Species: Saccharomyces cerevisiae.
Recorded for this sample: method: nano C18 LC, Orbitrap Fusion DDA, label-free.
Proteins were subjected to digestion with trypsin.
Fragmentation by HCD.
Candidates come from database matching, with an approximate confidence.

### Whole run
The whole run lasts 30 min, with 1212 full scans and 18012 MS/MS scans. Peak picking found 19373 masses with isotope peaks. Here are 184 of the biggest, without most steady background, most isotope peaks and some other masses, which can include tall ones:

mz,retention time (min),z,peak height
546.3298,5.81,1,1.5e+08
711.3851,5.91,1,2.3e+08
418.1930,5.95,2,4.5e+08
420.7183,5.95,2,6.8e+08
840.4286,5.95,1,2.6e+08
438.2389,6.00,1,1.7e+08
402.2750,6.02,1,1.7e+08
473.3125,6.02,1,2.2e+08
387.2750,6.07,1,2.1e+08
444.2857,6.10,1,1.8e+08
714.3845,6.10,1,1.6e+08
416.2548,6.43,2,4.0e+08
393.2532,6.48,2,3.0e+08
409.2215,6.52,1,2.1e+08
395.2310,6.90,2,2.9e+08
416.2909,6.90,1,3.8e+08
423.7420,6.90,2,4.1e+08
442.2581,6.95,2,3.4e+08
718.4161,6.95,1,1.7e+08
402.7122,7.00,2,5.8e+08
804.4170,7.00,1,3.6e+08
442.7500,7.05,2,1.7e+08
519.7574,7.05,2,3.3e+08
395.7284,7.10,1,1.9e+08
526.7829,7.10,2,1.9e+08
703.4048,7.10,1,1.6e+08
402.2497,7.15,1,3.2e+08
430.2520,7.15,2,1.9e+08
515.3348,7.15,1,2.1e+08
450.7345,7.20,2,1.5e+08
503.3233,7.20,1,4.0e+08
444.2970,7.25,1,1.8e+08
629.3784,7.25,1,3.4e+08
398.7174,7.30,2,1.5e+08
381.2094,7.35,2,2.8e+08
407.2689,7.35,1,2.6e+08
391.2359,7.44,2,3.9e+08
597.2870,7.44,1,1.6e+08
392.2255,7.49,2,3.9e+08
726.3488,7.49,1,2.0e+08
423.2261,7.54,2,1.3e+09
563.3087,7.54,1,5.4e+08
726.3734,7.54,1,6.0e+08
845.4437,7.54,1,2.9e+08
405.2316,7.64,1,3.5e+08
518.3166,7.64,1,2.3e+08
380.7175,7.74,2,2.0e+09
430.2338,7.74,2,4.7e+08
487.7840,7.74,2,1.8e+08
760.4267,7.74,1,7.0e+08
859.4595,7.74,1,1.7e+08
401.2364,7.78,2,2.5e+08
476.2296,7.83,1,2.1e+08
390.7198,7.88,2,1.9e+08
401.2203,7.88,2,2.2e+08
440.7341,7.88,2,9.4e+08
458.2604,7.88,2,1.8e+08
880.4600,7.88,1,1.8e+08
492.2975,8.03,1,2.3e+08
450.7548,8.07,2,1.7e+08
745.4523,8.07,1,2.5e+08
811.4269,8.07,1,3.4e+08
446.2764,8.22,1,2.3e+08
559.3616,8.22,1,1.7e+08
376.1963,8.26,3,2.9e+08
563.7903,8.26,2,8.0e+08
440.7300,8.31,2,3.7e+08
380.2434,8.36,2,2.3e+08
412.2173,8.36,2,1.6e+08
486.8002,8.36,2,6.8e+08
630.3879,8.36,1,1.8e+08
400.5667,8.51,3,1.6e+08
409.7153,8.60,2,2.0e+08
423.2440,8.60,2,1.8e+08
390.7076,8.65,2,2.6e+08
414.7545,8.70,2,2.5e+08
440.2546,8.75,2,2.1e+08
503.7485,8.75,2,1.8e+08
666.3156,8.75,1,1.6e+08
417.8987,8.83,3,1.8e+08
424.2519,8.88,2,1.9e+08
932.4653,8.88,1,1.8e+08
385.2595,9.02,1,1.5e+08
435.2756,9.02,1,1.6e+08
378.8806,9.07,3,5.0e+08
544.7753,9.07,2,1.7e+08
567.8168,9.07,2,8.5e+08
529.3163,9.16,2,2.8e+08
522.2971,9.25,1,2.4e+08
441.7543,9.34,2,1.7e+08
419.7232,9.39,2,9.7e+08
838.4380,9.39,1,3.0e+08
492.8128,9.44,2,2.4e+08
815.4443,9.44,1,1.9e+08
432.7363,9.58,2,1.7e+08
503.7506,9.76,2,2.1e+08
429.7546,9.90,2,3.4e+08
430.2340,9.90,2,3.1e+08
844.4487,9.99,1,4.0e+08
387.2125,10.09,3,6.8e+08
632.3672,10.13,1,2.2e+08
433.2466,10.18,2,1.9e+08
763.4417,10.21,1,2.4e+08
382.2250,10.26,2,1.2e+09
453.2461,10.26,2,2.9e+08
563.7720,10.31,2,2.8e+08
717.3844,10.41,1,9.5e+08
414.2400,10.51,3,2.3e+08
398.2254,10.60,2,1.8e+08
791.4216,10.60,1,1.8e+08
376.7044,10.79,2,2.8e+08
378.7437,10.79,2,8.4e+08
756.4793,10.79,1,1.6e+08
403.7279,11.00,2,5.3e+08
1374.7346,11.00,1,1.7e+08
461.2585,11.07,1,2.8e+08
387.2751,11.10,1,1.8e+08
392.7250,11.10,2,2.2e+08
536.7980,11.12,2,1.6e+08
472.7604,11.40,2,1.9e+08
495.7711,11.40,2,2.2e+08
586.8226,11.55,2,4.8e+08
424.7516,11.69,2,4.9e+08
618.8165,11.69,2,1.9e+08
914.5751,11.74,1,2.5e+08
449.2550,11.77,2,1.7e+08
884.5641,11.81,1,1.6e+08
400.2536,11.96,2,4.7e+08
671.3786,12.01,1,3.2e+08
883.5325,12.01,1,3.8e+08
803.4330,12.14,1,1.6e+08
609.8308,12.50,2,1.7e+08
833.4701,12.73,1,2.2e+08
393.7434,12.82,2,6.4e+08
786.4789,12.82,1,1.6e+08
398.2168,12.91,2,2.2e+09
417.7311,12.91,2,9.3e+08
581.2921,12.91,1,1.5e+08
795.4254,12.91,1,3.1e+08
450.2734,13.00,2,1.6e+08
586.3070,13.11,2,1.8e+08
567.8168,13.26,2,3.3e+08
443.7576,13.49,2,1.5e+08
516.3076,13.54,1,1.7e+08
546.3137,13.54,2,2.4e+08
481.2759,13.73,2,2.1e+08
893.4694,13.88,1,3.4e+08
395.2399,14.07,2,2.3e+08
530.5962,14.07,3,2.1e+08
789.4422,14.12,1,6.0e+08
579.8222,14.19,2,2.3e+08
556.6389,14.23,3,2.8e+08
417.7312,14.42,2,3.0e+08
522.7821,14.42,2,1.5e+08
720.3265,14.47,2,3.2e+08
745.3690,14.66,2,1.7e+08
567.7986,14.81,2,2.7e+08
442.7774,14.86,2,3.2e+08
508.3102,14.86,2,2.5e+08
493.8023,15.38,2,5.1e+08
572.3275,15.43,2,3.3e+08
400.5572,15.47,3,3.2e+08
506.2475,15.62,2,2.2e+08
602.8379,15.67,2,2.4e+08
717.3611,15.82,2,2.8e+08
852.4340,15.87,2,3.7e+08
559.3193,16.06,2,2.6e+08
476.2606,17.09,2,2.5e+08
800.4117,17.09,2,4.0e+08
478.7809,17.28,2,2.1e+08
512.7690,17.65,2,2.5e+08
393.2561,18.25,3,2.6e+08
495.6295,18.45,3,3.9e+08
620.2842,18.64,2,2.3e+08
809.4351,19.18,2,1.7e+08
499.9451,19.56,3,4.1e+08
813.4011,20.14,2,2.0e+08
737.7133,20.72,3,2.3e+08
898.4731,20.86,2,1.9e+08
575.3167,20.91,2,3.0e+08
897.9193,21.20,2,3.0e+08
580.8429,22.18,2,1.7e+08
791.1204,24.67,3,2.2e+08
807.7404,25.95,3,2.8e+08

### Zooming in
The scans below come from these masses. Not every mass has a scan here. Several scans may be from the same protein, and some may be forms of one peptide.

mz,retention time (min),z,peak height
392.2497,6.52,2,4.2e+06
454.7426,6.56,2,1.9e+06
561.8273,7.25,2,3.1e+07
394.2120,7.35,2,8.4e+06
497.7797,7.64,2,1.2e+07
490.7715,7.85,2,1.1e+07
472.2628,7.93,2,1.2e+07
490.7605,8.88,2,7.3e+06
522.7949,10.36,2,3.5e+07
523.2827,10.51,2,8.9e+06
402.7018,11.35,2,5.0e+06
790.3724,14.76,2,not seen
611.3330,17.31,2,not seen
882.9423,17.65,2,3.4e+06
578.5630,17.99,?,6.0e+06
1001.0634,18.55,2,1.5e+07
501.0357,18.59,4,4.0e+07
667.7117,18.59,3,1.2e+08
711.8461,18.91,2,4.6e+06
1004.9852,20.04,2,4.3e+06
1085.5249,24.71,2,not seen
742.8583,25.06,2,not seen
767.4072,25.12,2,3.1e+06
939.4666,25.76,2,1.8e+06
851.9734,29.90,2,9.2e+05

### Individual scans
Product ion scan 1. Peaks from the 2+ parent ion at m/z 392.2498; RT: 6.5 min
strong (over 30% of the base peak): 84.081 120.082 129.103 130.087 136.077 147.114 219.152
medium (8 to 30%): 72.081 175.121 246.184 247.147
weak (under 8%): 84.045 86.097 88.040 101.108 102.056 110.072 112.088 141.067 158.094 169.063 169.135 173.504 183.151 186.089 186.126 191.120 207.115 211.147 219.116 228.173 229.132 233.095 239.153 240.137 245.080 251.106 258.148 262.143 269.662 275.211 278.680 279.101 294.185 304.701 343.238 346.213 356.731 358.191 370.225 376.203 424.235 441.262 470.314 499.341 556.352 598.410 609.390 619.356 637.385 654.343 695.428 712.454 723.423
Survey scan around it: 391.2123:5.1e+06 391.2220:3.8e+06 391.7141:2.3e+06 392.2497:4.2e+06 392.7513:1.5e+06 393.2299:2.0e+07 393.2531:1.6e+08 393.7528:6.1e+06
Annotated peaks: 147.114 y1 +K; 246.184 y2 +V; 343.238 y3 +P; 499.341 y4 +R; 598.410 y5 +V; 712.454 y6 +N; 356.731 y6^2+; 186.089 b2 +AN; 441.262 b4 +VR; 269.662 b5^2+ +P; 637.385 b6 +V; 129.103 y1-H2O; 130.087 y1-NH3; 228.173 y2-H2O; 695.428 y6-NH3; 169.063 b2-NH3; 424.235 b4-NH3; 158.094 a2; 609.390 a6; 370.225 int. NVR; 72.081 imm(V); 84.081 imm(K-NH3); 101.108 imm(K); 112.088 imm(R-NH3)
Potential peptides: {"ANVRPVK": "very high"}
Protein: Homoisocitrate dehydrogenase, mitochondrial (LYS12, P40495)

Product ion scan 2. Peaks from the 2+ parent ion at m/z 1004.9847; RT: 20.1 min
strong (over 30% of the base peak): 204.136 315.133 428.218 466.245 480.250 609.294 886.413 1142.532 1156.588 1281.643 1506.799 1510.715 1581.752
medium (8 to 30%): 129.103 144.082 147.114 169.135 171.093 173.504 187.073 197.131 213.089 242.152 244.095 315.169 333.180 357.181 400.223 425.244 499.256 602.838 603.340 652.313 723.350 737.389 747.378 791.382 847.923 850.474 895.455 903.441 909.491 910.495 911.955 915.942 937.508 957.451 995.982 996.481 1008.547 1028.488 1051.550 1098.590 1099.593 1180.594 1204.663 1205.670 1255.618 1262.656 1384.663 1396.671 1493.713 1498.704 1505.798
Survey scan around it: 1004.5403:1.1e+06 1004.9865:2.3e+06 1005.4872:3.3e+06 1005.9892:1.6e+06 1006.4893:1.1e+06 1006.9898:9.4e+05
Annotated peaks: 147.114 y1 +K; 204.136 y2 +G; 333.180 y3 +E; 480.250 y4 +F; 609.294 y5 +E; 737.389 y6 +K; 850.474 y7 +L; 937.508 y8 +S; 1051.550 y9 +N; 1180.594 y10 +E; 1281.643 y11 +T; 1396.671 y12 +D; 1510.715 y13 +N; 1581.752 y14 +A; 791.382 y14^2+; 847.923 y15^2+ +L; 911.955 y16^2+ +Q; 187.073 b2 +AD; 315.133 b3 +Q; 428.218 b4 +L; 499.256 b5 +A; 129.103 y1-H2O; 315.169 y3-H2O; 903.441 y16-NH3^2+; 400.223 a4; 995.982 precursor-H2O^2+; 996.481 precursor-NH3^2+; 242.152 int. QL; 244.095 int. DQ; 357.181 int. DQL
Potential peptides: {"ADQLANDTENSLKEFEGK": "moderate", "ADQLANDTENSIKEFEGK": "very low"}
Protein: Import motor subunit, mitochondrial (SSC1, P0CS90) (or a close relative)

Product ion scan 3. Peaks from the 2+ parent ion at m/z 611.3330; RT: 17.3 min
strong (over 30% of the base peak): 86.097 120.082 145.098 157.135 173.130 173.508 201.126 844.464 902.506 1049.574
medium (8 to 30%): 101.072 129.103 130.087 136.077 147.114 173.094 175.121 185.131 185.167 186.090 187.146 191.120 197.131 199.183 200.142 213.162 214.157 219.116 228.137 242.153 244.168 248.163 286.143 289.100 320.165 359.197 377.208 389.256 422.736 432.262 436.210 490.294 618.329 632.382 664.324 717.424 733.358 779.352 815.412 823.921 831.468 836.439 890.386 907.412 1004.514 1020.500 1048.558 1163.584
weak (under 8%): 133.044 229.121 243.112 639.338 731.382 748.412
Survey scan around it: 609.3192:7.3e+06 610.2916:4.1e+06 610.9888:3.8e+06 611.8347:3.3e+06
Annotated peaks: 147.114 y1 +K; 248.163 y2 +T; 377.208 y3 +E; 490.294 y4 +L; 717.424 y6 +NL; 831.468 y7 +N; 902.506 y8 +A; 1049.574 y9 +F; 173.094 b2 +TA; 320.165 b3 +F; 129.103 y1-H2O; 130.087 y1-NH3; 359.197 y3-H2O; 145.098 a2; 86.097 imm(L/I); 120.082 imm(F)
Potential peptides: {"TAFANNLLETK": "very high"}
Protein: Seventh homolog of septin 1 (SHS1, Q07657)

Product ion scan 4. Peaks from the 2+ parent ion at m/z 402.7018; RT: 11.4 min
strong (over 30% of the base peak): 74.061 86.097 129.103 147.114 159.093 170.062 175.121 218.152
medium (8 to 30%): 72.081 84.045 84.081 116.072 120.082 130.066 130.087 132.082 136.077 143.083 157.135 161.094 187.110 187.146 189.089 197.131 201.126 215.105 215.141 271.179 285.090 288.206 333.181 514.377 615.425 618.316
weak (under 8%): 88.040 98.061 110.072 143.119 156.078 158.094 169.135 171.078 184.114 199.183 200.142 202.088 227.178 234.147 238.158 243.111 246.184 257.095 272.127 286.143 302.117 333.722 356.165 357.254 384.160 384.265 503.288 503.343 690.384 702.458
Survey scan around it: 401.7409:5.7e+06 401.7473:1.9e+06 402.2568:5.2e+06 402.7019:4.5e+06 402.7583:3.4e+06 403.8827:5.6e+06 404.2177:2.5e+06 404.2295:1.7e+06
Annotated peaks: 147.114 y1 +K; 218.152 y2 +A; 333.181 y3 +D; 503.288 y5 +VA; 618.316 y6 +D; 302.117 b2 +WD; 129.103 y1-H2O; 130.087 y1-NH3; 200.142 y2-H2O; 201.126 y2-NH3; 286.143 int. DVA; 72.081 imm(V); 84.081 imm(K-NH3); 88.040 imm(D); 159.093 imm(W)
Potential peptides: {"WDVADAK": "very high"}
Protein: Homoaconitase, mitochondrial (LYS4, P49367)

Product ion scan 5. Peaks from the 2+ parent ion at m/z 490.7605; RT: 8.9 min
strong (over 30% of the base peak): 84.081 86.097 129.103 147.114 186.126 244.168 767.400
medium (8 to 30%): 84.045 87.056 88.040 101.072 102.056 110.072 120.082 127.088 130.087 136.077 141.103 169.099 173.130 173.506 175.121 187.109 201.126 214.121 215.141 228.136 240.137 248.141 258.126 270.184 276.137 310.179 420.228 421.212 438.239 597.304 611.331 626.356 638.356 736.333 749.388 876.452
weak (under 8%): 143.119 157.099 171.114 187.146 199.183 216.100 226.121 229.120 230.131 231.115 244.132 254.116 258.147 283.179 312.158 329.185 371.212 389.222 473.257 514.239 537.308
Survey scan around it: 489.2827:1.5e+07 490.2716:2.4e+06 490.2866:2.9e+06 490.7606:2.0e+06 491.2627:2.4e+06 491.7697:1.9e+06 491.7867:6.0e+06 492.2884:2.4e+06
Annotated peaks: 147.114 y1 +K; 310.179 y2 +Y; 438.239 y3 +Q; 537.308 y4 +V; 638.356 y5 +T; 767.400 y6 +E; 214.121 b2 +NV; 129.103 y1-H2O; 130.087 y1-NH3; 420.228 y3-H2O; 421.212 y3-NH3; 749.388 y6-H2O; 87.056 a1; 186.126 a2; 329.185 int. TVQ; 84.045 imm(E-H2O); 84.081 imm(K-NH3); 101.072 imm(Q); 102.056 imm(E); 136.077 imm(Y)
Potential peptides: {"NVETVQYK": "very high"}
Protein: ADP-ribosylation factor 1 (ARF1, P11076) (or a close relative)

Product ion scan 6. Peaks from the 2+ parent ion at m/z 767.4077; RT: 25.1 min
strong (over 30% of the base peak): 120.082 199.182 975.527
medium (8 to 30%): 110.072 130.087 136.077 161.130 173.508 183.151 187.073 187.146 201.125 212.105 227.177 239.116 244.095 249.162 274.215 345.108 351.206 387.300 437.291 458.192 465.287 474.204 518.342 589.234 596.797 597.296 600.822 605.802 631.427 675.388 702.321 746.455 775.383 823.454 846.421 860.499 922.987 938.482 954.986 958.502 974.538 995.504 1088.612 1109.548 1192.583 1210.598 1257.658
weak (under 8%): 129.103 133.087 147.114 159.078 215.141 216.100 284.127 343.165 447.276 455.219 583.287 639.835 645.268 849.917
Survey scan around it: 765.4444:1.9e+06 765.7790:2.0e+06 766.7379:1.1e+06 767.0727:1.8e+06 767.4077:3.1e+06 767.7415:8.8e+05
Annotated peaks: 147.114 y1 +K; 351.206 y3 +FG; 675.388 y6 +PNI; 974.538 y9 +GEI; 600.822 y11^2+ +PE; 1257.658 y12 +G; 129.103 y1-H2O; 130.087 y1-NH3; 249.162 a2; 120.082 imm(F); 136.077 imm(Y)
Potential peptides: {"YIGPEGEIPNIFGK": "high"}
Protein: CRAL-TRIO domain-containing protein YKL091C (YKL091C, P33324)

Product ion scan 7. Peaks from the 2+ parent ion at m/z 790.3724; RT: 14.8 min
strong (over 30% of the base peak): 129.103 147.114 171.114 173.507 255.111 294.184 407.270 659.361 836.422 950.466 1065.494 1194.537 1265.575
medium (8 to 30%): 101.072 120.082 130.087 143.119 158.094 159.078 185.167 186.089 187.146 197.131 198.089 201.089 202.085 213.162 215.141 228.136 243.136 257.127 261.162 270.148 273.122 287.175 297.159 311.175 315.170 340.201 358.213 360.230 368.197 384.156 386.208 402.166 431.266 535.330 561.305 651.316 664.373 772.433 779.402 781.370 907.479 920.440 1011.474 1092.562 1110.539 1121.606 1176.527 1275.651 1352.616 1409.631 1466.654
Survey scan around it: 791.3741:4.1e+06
Annotated peaks: 147.114 y1 +K; 294.184 y2 +F; 407.270 y3 +I; 535.330 y4 +Q; 664.373 y5 +E; 779.402 y6 +D; 836.422 y7 +G; 950.466 y8 +N; 1065.494 y9 +D; 1194.537 y10 +E; 1265.575 y11 +A; 1352.616 y12 +S; 1409.631 y13 +G; 1466.654 y14 +G; 171.114 b2 +LG; 228.136 b3 +G; 315.170 b4 +S; 386.208 b5 +A; 129.103 y1-H2O; 130.087 y1-NH3; 1176.527 y10-H2O; 297.159 b4-H2O; 368.197 b5-H2O; 143.119 a2; 287.175 a4; 358.213 a5; 781.370 precursor-H2O^2+; 159.078 int. SA; 201.089 int. AE; 202.085 int. GGS; 261.162 int. IF; 273.122 int. GGSA; 101.072 imm(Q); 120.082 imm(F)
Potential peptides: {"LGGSAEDNGDEQIFK": "very high"}
Protein: Uncharacterized protein YMR315W (YMR315W, Q04869)

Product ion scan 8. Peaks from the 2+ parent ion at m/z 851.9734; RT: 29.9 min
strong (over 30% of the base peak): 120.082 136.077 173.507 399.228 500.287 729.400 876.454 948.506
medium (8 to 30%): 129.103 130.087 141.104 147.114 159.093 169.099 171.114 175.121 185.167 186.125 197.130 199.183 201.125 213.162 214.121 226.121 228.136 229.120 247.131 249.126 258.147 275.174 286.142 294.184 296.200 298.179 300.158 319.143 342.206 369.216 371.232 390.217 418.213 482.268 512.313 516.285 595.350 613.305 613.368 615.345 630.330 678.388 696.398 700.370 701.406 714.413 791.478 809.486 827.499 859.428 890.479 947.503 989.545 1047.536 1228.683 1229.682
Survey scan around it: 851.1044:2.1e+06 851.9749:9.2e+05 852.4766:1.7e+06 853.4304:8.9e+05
Annotated peaks: 247.131 y2 +VE; 876.454 y8; 989.545 y9 +I; 171.114 b2 +LG; 300.158 b3 +E; 399.228 b4 +V; 512.313 b5 +I; 613.368 b6 +T; 714.413 b7 +T; 827.499 b8 +I; 229.120 y2-H2O; 859.428 y8-NH3; 595.350 b6-H2O; 696.398 b7-H2O; 809.486 b8-H2O; 371.232 a4; 286.142 int. GEV; 319.143 int. GFN; 342.206 int. EVI; 369.216 int. PTIG; 418.213 int. GFNV; 516.285 int. PTIGF; 630.330 int. PTIGFN; 120.082 imm(F)
Potential peptides: {"LGEVITTIPTIGFNVE": "high"}
Protein: ADP-ribosylation factor 1 (ARF1, P11076) (or a close relative)

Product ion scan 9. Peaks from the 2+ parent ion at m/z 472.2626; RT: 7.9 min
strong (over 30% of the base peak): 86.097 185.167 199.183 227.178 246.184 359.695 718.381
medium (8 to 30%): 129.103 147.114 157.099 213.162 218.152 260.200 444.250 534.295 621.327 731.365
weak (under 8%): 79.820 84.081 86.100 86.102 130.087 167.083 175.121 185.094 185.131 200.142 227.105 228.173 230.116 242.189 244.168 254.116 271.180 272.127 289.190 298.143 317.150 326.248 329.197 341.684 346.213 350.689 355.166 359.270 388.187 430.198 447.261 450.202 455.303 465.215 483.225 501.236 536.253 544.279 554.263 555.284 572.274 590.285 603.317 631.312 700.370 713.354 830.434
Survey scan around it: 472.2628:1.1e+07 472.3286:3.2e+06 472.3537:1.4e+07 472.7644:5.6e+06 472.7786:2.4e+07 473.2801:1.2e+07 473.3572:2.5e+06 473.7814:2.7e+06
Annotated peaks: 147.114 y1 +K; 218.152 y2 +A; 444.250 y4 +PE; 731.365 y7 +GTE; 830.434 y8 +V; 213.162 b2 +LV; 129.103 y1-H2O; 130.087 y1-NH3; 200.142 y2-H2O; 555.284 y5-H2O; 713.354 y7-H2O; 185.167 a2; 242.189 a3; 298.143 int. PEA; 84.081 imm(K-NH3); 86.097 imm(L/I)
Potential peptides: {"LVGTEPEAK": "very high"}
Protein: C-1-tetrahydrofolate synthase, cytoplasmic (ADE3, P07245)

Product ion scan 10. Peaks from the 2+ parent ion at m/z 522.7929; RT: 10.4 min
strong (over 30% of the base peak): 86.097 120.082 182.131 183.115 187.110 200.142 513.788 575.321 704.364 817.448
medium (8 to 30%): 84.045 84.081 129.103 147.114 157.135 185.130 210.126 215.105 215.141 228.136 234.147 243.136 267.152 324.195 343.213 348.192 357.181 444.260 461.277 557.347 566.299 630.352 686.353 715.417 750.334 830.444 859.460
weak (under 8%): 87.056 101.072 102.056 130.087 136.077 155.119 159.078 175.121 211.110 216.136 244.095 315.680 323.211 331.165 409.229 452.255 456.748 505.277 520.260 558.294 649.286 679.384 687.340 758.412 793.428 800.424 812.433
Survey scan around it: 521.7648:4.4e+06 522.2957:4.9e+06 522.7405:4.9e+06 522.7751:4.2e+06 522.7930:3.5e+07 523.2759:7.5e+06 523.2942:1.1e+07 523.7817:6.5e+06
Annotated peaks: 147.114 y1 +K; 234.147 y2 +S; 348.192 y3 +N; 461.277 y4 +L; 575.321 y5 +N; 704.364 y6 +E; 817.448 y7 +L; 409.229 y7^2+; 228.136 b2 +QV; 129.103 y1-H2O; 130.087 y1-NH3; 216.136 y2-H2O; 331.165 y3-NH3; 558.294 y5-NH3; 686.353 y6-H2O; 687.340 y6-NH3; 800.424 y7-NH3; 210.126 b2-H2O; 211.110 b2-NH3; 323.211 b3-H2O; 324.195 b3-NH3; 452.255 b4-H2O; 566.299 b5-H2O; 679.384 b6-H2O; 793.428 b7-H2O; 101.072 a1; 200.142 a2; 513.788 precursor-H2O^2+; 215.141 int. LE-CO; 243.136 int. LE; 244.095 int. EN; 357.181 int. LEN; 84.045 imm(E-H2O); 84.081 imm(K-NH3); 86.097 imm(L/I); 87.056 imm(N); 102.056 imm(E)
Potential peptides: {"QVLENLNSK": "very high"}
Protein: Homoisocitrate dehydrogenase, mitochondrial (LYS12, P40495)

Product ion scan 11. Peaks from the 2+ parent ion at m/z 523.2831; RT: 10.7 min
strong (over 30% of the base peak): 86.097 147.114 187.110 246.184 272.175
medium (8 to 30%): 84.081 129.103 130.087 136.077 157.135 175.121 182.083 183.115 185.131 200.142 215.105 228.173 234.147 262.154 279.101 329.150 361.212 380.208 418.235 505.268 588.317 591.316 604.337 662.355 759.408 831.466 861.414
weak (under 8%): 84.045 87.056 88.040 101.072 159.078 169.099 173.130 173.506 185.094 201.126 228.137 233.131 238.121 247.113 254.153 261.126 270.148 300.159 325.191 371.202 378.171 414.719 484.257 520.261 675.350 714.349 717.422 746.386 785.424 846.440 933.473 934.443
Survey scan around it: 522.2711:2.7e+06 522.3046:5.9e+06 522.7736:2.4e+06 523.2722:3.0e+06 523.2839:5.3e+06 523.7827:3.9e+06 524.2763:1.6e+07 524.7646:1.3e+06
Annotated peaks: 147.114 y1 +K; 234.147 y2 +S; 418.235 y4 +PS; 505.268 y5 +S; 604.337 y6 +V; 717.422 y7 +I; 831.466 y8 +N; 215.105 b2 +DV; 329.150 b3 +N; 129.103 y1-H2O; 130.087 y1-NH3; 88.040 a1; 187.110 a2; 84.081 imm(K-NH3); 86.097 imm(L/I); 87.056 imm(N)
Potential peptides: {"DVNIVSPSSK": "very high"}
Protein: Cell wall synthesis protein KRE9 (KRE9, P39005)

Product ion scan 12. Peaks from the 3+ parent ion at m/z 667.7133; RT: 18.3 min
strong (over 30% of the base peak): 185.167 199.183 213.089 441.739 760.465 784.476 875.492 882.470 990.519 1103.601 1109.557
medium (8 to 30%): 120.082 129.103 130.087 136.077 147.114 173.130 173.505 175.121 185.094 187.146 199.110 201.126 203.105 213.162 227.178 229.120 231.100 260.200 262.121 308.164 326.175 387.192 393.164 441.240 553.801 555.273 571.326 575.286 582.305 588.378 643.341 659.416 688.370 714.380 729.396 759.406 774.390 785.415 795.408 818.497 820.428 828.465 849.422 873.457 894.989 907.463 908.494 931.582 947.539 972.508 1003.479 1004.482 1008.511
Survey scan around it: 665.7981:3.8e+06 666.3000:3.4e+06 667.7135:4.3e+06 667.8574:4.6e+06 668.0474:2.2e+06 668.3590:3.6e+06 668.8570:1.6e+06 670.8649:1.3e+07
Annotated peaks: 175.121 y1 +R; 643.341 y5; 714.380 y6 +A; 785.415 y7 +A; 882.470 y8 +P; 441.739 y8^2+; 894.989 y17^2+; 213.162 b2 +LV; 818.497 b8; 931.582 b9 +L; 185.167 a2
Potential peptides: {"LVIGQHGLLSTPAASHIMR": "high"}
Protein: Phosphoglucomutase 2 (PGM2, P37012)

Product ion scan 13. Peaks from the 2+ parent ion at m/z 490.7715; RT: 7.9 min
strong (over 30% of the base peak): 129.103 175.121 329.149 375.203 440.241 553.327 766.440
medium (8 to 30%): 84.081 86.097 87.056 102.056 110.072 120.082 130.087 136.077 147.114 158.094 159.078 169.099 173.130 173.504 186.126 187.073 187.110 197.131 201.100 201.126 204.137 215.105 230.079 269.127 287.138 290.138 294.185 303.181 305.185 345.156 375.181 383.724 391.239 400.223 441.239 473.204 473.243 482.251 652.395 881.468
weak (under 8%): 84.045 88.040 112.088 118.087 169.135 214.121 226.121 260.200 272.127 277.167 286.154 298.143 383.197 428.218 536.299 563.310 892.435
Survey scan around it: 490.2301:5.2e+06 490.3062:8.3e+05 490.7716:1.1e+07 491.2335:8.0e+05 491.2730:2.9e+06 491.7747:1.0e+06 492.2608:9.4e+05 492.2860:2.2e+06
Annotated peaks: 175.121 y1 +R; 303.181 y2 +Q; 440.241 y3 +H; 553.327 y4 +L; 277.167 y4^2+; 652.395 y5 +V; 766.440 y6 +N; 383.724 y6^2+; 881.468 y7 +D; 441.239 y7^2+; 215.105 b2 +VD; 329.149 b3 +N; 428.218 b4 +V; 158.094 y1-NH3; 286.154 y2-NH3; 536.299 y4-NH3; 187.110 a2; 400.223 a4; 186.126 int. NV-CO; 214.121 int. NV; 230.079 int. DN; 84.045 imm(Q-NH3); 86.097 imm(L/I); 87.056 imm(N); 88.040 imm(D); 110.072 imm(H); 112.088 imm(R-NH3)
Potential peptides: {"VDNVLHQR": "very high"}
Protein: Transcriptional modulator WTM1 (WTM1, Q12363)

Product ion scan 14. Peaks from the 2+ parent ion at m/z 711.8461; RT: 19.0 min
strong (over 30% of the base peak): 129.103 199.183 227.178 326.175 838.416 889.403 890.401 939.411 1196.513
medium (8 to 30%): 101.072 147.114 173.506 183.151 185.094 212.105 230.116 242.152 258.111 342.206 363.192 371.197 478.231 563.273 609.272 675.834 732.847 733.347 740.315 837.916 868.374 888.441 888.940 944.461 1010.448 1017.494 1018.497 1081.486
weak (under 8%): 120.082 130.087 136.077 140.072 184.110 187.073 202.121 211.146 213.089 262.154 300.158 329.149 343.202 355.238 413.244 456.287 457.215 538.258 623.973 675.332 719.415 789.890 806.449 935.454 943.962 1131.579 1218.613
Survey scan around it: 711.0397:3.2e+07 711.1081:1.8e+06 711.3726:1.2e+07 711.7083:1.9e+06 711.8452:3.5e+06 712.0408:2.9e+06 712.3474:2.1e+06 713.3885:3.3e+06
Annotated peaks: 262.154 y2 +SR; 478.231 y4 +SE; 609.272 y5 +M; 740.315 y6 +M; 868.374 y7 +Q; 939.411 y8 +A; 1010.448 y9 +A; 1081.486 y10 +A; 1196.513 y11 +D; 227.178 b2 +LL; 342.206 b3 +D; 413.244 b4 +A; 199.183 a2; 258.111 int. DAA; 300.158 int. LDA; 329.149 int. DAAA; 371.197 int. LDAA; 101.072 imm(Q)
Potential peptides: {"LLDAAAQMMSESR": "very high"}
Protein: DNA repair protein RAD51 (RAD51, P25454)
Probable co-eluting peptide: LLQTPIDMSLKPNDAESEK [z=3] - 147.114 y1; 355.238 b3; 363.192 y3; 456.287 b4; 563.273 y5; 889.403 y8; 1017.494 y9

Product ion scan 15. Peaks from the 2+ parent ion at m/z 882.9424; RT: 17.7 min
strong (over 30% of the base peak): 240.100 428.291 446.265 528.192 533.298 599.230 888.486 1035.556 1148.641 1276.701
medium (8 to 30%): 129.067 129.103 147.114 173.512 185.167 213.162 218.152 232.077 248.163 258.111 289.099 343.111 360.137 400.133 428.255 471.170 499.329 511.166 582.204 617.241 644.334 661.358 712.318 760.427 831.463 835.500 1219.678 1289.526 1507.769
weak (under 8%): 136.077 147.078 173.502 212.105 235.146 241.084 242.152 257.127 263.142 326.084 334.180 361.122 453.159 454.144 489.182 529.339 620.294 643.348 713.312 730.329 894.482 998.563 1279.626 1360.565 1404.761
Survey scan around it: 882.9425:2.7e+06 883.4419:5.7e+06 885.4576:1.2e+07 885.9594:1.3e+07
Annotated peaks: 147.114 y1 +K; 248.163 y2 +T; 446.265 y4 +PT; 533.298 y5 +S; 661.358 y6 +Q; 760.427 y7 +V; 831.463 y8 +A; 888.486 y9 +G; 1035.556 y10 +F; 1148.641 y11 +L; 1219.678 y12 +A; 1276.701 y13 +G; 1404.761 y14 +Q; 1507.769 y15 +C; 258.111 b2 +EQ; 361.122 b3 +C; 489.182 b4 +Q; 617.241 b6 +GA; 730.329 b7 +L; 129.103 y1-H2O; 428.255 y4-H2O; 643.348 y6-H2O; 644.334 y6-NH3; 240.100 b2-H2O; 241.084 b2-NH3; 343.111 b3-H2O; 471.170 b4-H2O; 528.192 b5-H2O; 599.230 b6-H2O; 712.318 b7-H2O; 129.067 int. GA; 232.077 int. QC; 242.152 int. GAL; 257.127 int. QGA; 289.099 int. CQG; 360.137 int. QCQ
Potential peptides: {"EQCQGALFGAVQSPTTK": "very high"}
Protein: Homoisocitrate dehydrogenase, mitochondrial (LYS12, P40495)

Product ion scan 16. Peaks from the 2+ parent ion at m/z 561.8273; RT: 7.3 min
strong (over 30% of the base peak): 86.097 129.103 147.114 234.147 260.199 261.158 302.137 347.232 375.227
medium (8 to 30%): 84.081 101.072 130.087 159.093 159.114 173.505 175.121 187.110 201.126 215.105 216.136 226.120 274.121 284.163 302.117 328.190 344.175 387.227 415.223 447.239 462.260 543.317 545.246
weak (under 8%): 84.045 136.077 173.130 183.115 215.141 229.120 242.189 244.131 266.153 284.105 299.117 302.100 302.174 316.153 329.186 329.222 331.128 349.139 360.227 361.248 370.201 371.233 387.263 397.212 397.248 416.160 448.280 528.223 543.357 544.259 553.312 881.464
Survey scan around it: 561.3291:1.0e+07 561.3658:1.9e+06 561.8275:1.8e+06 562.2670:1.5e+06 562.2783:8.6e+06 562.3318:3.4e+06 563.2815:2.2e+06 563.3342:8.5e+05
Annotated peaks: nothing assigned
Potential peptides: unknown

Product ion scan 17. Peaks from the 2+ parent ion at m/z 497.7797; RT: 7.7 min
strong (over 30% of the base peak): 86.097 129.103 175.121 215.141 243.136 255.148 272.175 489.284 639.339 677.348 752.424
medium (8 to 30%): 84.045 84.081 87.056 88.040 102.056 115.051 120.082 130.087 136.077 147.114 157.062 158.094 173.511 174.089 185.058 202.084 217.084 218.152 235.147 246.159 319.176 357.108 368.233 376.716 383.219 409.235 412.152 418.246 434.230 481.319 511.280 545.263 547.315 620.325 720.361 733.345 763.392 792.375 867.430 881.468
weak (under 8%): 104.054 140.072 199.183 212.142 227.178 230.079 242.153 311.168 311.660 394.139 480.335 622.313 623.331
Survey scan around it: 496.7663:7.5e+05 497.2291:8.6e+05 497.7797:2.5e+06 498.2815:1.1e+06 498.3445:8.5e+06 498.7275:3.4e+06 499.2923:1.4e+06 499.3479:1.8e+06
Annotated peaks: 175.121 y1 +R; 246.159 y2 +A; 383.219 y3 +H; 511.280 y4 +Q; 639.339 y5 +Q; 752.424 y6 +I; 376.716 y6^2+; 881.468 y7 +E; 243.136 b2 +LE; 158.094 y1-NH3; 622.313 y5-NH3; 311.660 y5-NH3^2+; 215.141 a2; 84.045 imm(E-H2O); 86.097 imm(L/I); 102.056 imm(E)
Potential peptides: {"LEIQQHAR": "very high"}
Protein: Large ribosomal subunit protein eL43A (RPL43A, P0CX25)

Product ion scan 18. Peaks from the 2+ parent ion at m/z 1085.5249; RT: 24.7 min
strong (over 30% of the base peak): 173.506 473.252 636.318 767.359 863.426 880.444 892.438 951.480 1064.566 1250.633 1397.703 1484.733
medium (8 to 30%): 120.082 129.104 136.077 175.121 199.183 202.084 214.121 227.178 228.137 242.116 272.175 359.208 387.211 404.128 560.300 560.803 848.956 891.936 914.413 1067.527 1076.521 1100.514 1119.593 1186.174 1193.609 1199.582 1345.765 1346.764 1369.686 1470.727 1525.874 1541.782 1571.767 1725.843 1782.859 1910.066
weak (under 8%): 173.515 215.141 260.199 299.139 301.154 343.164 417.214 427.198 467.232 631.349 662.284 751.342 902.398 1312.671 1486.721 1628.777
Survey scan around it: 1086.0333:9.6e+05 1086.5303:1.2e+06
Annotated peaks: 175.121 y1 +R; 272.175 y2 +P; 359.208 y3 +S; 473.252 y4 +N; 636.318 y5 +Y; 767.359 y6 +M; 880.444 y7 +L; 951.480 y8 +A; 1064.566 y9 +L; 1193.609 y10 +E; 1250.633 y11 +G; 1397.703 y12 +F; 1484.733 y13 +S; 1571.767 y14 +S; 1628.777 y15 +G; 1725.843 y16 +P; 863.426 y16^2+; 1782.859 y17 +G; 891.936 y17^2+; 214.121 b2 +VN; 301.154 b3 +S; 427.198 b5-H2O; 1076.521 precursor-H2O^2+; 202.084 int. NS; 242.116 int. SGP; 299.139 int. NSP; 120.082 imm(F); 136.077 imm(Y); 892.438 y17^2+ 13C
Potential peptides: {"VNSSGPGSSFGELALMYNSPR": "very high"}
Protein: cAMP-dependent protein kinase regulatory subunit (BCY1, P07278)

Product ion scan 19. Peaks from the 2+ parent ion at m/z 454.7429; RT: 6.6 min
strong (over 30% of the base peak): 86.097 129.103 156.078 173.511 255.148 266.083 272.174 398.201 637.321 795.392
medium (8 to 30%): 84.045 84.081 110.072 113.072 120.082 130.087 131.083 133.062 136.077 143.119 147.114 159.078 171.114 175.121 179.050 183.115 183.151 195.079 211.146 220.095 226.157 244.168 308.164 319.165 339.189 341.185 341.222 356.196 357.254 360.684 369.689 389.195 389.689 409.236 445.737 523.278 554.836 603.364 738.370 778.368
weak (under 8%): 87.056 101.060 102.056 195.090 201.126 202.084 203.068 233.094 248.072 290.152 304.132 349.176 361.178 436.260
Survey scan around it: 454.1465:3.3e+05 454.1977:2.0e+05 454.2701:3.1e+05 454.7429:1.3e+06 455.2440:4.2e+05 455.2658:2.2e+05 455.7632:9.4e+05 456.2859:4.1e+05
Annotated peaks: 175.121 y1 +R; 272.174 y2 +P; 409.236 y3 +H; 523.278 y4 +N; 637.321 y5 +N; 319.165 y5^2+; 738.370 y6 +T; 369.689 y6^2+; 795.392 y7 +G; 398.201 y7^2+; 171.114 b2 +LG; 255.148 y2-NH3; 360.684 y6-H2O^2+; 361.178 y6-NH3^2+; 778.368 y7-NH3; 389.195 y7-H2O^2+; 389.689 y7-NH3^2+; 143.119 a2; 244.168 a3; 445.737 precursor-H2O^2+; 131.083 int. GT-CO; 159.078 int. GT; 86.097 imm(L/I); 87.056 imm(N); 110.072 imm(H)
Potential peptides: {"LGTNNHPR": "very high"}
Protein: Homoaconitase, mitochondrial (LYS4, P49367)

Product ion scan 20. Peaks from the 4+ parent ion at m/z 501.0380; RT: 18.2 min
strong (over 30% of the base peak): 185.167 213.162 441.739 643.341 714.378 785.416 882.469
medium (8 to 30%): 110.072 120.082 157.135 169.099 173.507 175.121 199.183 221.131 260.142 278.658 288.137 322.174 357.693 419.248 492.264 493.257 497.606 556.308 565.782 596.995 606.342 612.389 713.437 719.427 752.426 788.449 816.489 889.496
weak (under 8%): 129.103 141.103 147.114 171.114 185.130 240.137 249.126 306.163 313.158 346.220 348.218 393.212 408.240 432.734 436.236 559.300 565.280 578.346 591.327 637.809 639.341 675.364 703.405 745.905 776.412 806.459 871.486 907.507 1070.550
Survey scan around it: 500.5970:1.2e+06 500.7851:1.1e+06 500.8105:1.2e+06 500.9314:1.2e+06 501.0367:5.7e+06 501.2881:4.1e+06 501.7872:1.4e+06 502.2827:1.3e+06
The same neutral mass as scan 12, at another charge and at about the same time. The peaks in common include that scan's b2, y1, y5, y6, y7, y8 and y8^2+.
Annotated peaks: 175.121 y1 +R; 306.163 y2 +M; 419.248 y3 +I; 556.308 y4 +H; 278.658 y4^2+; 643.341 y5 +S; 322.174 y5^2+; 714.378 y6 +A; 357.693 y6^2+; 785.416 y7 +A; 393.212 y7^2+; 882.469 y8 +P; 441.739 y8^2+; 492.264 y9^2+ +T; 1070.550 y10 +S; 745.905 y14^2+; 497.606 y14^3+; 559.300 y16^3+ +GQ; 596.995 y17^3+ +I; 213.162 b2 +LV; 432.734 y8-H2O^2+; 185.167 a2; 141.103 int. PA-CO; 169.099 int. PA; 171.114 int. IG; 240.137 int. PAA; 436.236 int. IGQH; 110.072 imm(H)
Potential peptides: {"LVIGQHGLLSTPAASHIMR": "very high"}
Protein: Phosphoglucomutase 2 (PGM2, P37012)

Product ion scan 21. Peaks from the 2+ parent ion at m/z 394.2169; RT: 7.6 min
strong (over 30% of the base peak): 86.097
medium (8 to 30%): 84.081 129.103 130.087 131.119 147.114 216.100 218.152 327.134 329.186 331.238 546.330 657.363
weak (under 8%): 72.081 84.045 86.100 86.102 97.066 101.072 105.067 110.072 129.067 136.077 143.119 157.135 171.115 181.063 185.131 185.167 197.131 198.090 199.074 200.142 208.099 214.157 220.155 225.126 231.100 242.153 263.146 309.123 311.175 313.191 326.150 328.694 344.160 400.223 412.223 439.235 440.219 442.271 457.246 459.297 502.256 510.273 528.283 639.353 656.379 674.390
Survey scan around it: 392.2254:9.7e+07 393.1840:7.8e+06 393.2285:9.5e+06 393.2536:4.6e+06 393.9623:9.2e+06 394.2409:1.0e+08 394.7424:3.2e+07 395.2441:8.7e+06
Annotated peaks: nothing assigned
Potential peptides: unassigned

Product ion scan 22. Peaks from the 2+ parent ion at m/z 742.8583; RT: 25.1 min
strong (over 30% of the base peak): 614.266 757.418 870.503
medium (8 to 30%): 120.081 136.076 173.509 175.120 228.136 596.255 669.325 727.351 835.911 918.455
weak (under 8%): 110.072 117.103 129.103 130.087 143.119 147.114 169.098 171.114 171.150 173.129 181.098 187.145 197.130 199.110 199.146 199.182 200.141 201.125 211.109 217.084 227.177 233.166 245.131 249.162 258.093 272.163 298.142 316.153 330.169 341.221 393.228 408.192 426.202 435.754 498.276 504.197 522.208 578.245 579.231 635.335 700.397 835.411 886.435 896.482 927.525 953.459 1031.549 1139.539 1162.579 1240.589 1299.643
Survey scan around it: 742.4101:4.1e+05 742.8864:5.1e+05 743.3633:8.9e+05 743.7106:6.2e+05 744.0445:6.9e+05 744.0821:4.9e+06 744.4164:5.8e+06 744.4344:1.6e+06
Annotated peaks: 175.120 y1 +R; 953.459 y7; 1139.539 y8 +W; 1240.589 y9 +T; 669.325 y10^2+ +P; 245.131 b2 +FP; 120.081 imm(F); 136.076 imm(Y)
Potential peptides: {"FPTWDQLQYMR": "high"}
Protein: Putative redox protein FMP46, mitochondrial (FMP46, P36141)

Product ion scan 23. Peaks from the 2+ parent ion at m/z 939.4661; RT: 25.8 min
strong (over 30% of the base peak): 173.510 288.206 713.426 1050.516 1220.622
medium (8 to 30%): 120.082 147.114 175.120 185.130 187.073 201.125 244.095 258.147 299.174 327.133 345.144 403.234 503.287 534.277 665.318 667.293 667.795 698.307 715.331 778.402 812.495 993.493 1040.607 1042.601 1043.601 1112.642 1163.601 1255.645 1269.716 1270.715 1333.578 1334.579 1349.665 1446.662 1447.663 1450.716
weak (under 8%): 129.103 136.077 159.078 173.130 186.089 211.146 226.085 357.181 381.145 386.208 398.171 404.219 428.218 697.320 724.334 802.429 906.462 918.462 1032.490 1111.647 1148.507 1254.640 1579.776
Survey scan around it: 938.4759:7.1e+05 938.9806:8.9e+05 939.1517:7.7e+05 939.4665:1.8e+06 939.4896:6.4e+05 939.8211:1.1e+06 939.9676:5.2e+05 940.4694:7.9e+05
Annotated peaks: 175.120 y1 +R; 288.206 y2 +L; 403.234 y3 +D; 534.277 y4 +M; 665.318 y5 +M; 778.402 y6 +I; 906.462 y7 +Q; 993.493 y8 +S; 1050.516 y9 +G; 1163.601 y10 +I; 1220.622 y11 +G; 1349.665 y12 +E; 1450.716 y13 +T; 185.130 b2 +IA; 299.174 b3 +N; 428.218 b4 +E; 715.331 b7 +TEG; 386.208 y3-NH3; 697.320 b7-H2O; 698.307 b7-NH3; 159.078 int. EG-CO; 186.089 int. AN; 187.073 int. EG; 226.085 int. NE-H2O; 244.095 int. NE; 258.147 int. IGS; 327.133 int. NET-H2O; 345.144 int. NET; 357.181 int. EGIG
Potential peptides: {"IANETEGIGSQIMMDLR": "very high"}
Protein: t-SNARE VTI1 (VTI1, Q04338)

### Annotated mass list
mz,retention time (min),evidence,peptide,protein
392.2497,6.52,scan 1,ANVRPVK,LYS12
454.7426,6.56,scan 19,LGTNNHPR,LYS4
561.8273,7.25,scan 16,unknown,-
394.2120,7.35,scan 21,unknown,-
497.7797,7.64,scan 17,LEIQQHAR,RPL43A
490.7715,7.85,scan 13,VDNVLHQR,WTM1
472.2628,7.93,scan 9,LVGTEPEAK,ADE3
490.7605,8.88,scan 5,NVETVQYK,ARF1 (or a close relative)
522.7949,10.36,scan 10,QVLENLNSK,LYS12
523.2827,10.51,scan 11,DVNIVSPSSK,KRE9
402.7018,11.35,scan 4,WDVADAK,LYS4
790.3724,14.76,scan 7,LGGSAEDNGDEQIFK,YMR315W
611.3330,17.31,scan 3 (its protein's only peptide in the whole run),TAFANNLLETK,SHS1 (rests on one peptide)
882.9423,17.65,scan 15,EQCQGALFGAVQSPTTK,LYS12
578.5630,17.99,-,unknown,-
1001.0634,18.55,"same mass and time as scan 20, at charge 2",LVIGQHGLLSTPAASHIMR,PGM2
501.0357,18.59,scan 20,LVIGQHGLLSTPAASHIMR,PGM2
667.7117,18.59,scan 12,LVIGQHGLLSTPAASHIMR,PGM2
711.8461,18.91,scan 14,LLDAAAQMMSESR,RAD51
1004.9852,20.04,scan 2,ADQLANDTENSLKEFEGK (I or L uncertain),SSC1 (or a close relative)
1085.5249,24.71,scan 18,VNSSGPGSSFGELALMYNSPR,BCY1
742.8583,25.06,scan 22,FPTWDQLQYMR,FMP46
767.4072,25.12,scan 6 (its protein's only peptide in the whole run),YIGPEGEIPNIFGK,YKL091C (rests on one peptide)
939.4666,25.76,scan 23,IANETEGIGSQIMMDLR,VTI1
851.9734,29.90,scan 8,LGEVITTIPTIGFNVE,ARF1 (or a close relative)

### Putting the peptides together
- Scans 1, 10 and 15: 3 peptides of Homoisocitrate dehydrogenase, mitochondrial (LYS12, P40495). These scans cover residues 44-52, 86-102 and 121-127 of its 371 residues.
- Scans 4 and 19: 2 peptides of Homoaconitase, mitochondrial (LYS4, P49367). These scans cover residues 264-271 and 645-651 of its 693 residues.
- Scans 5 and 8: 2 peptides of ADP-ribosylation factor 1 (ARF1, P11076). These scans cover residues 39-59 of its 181 residues. Each could also come from a close relative.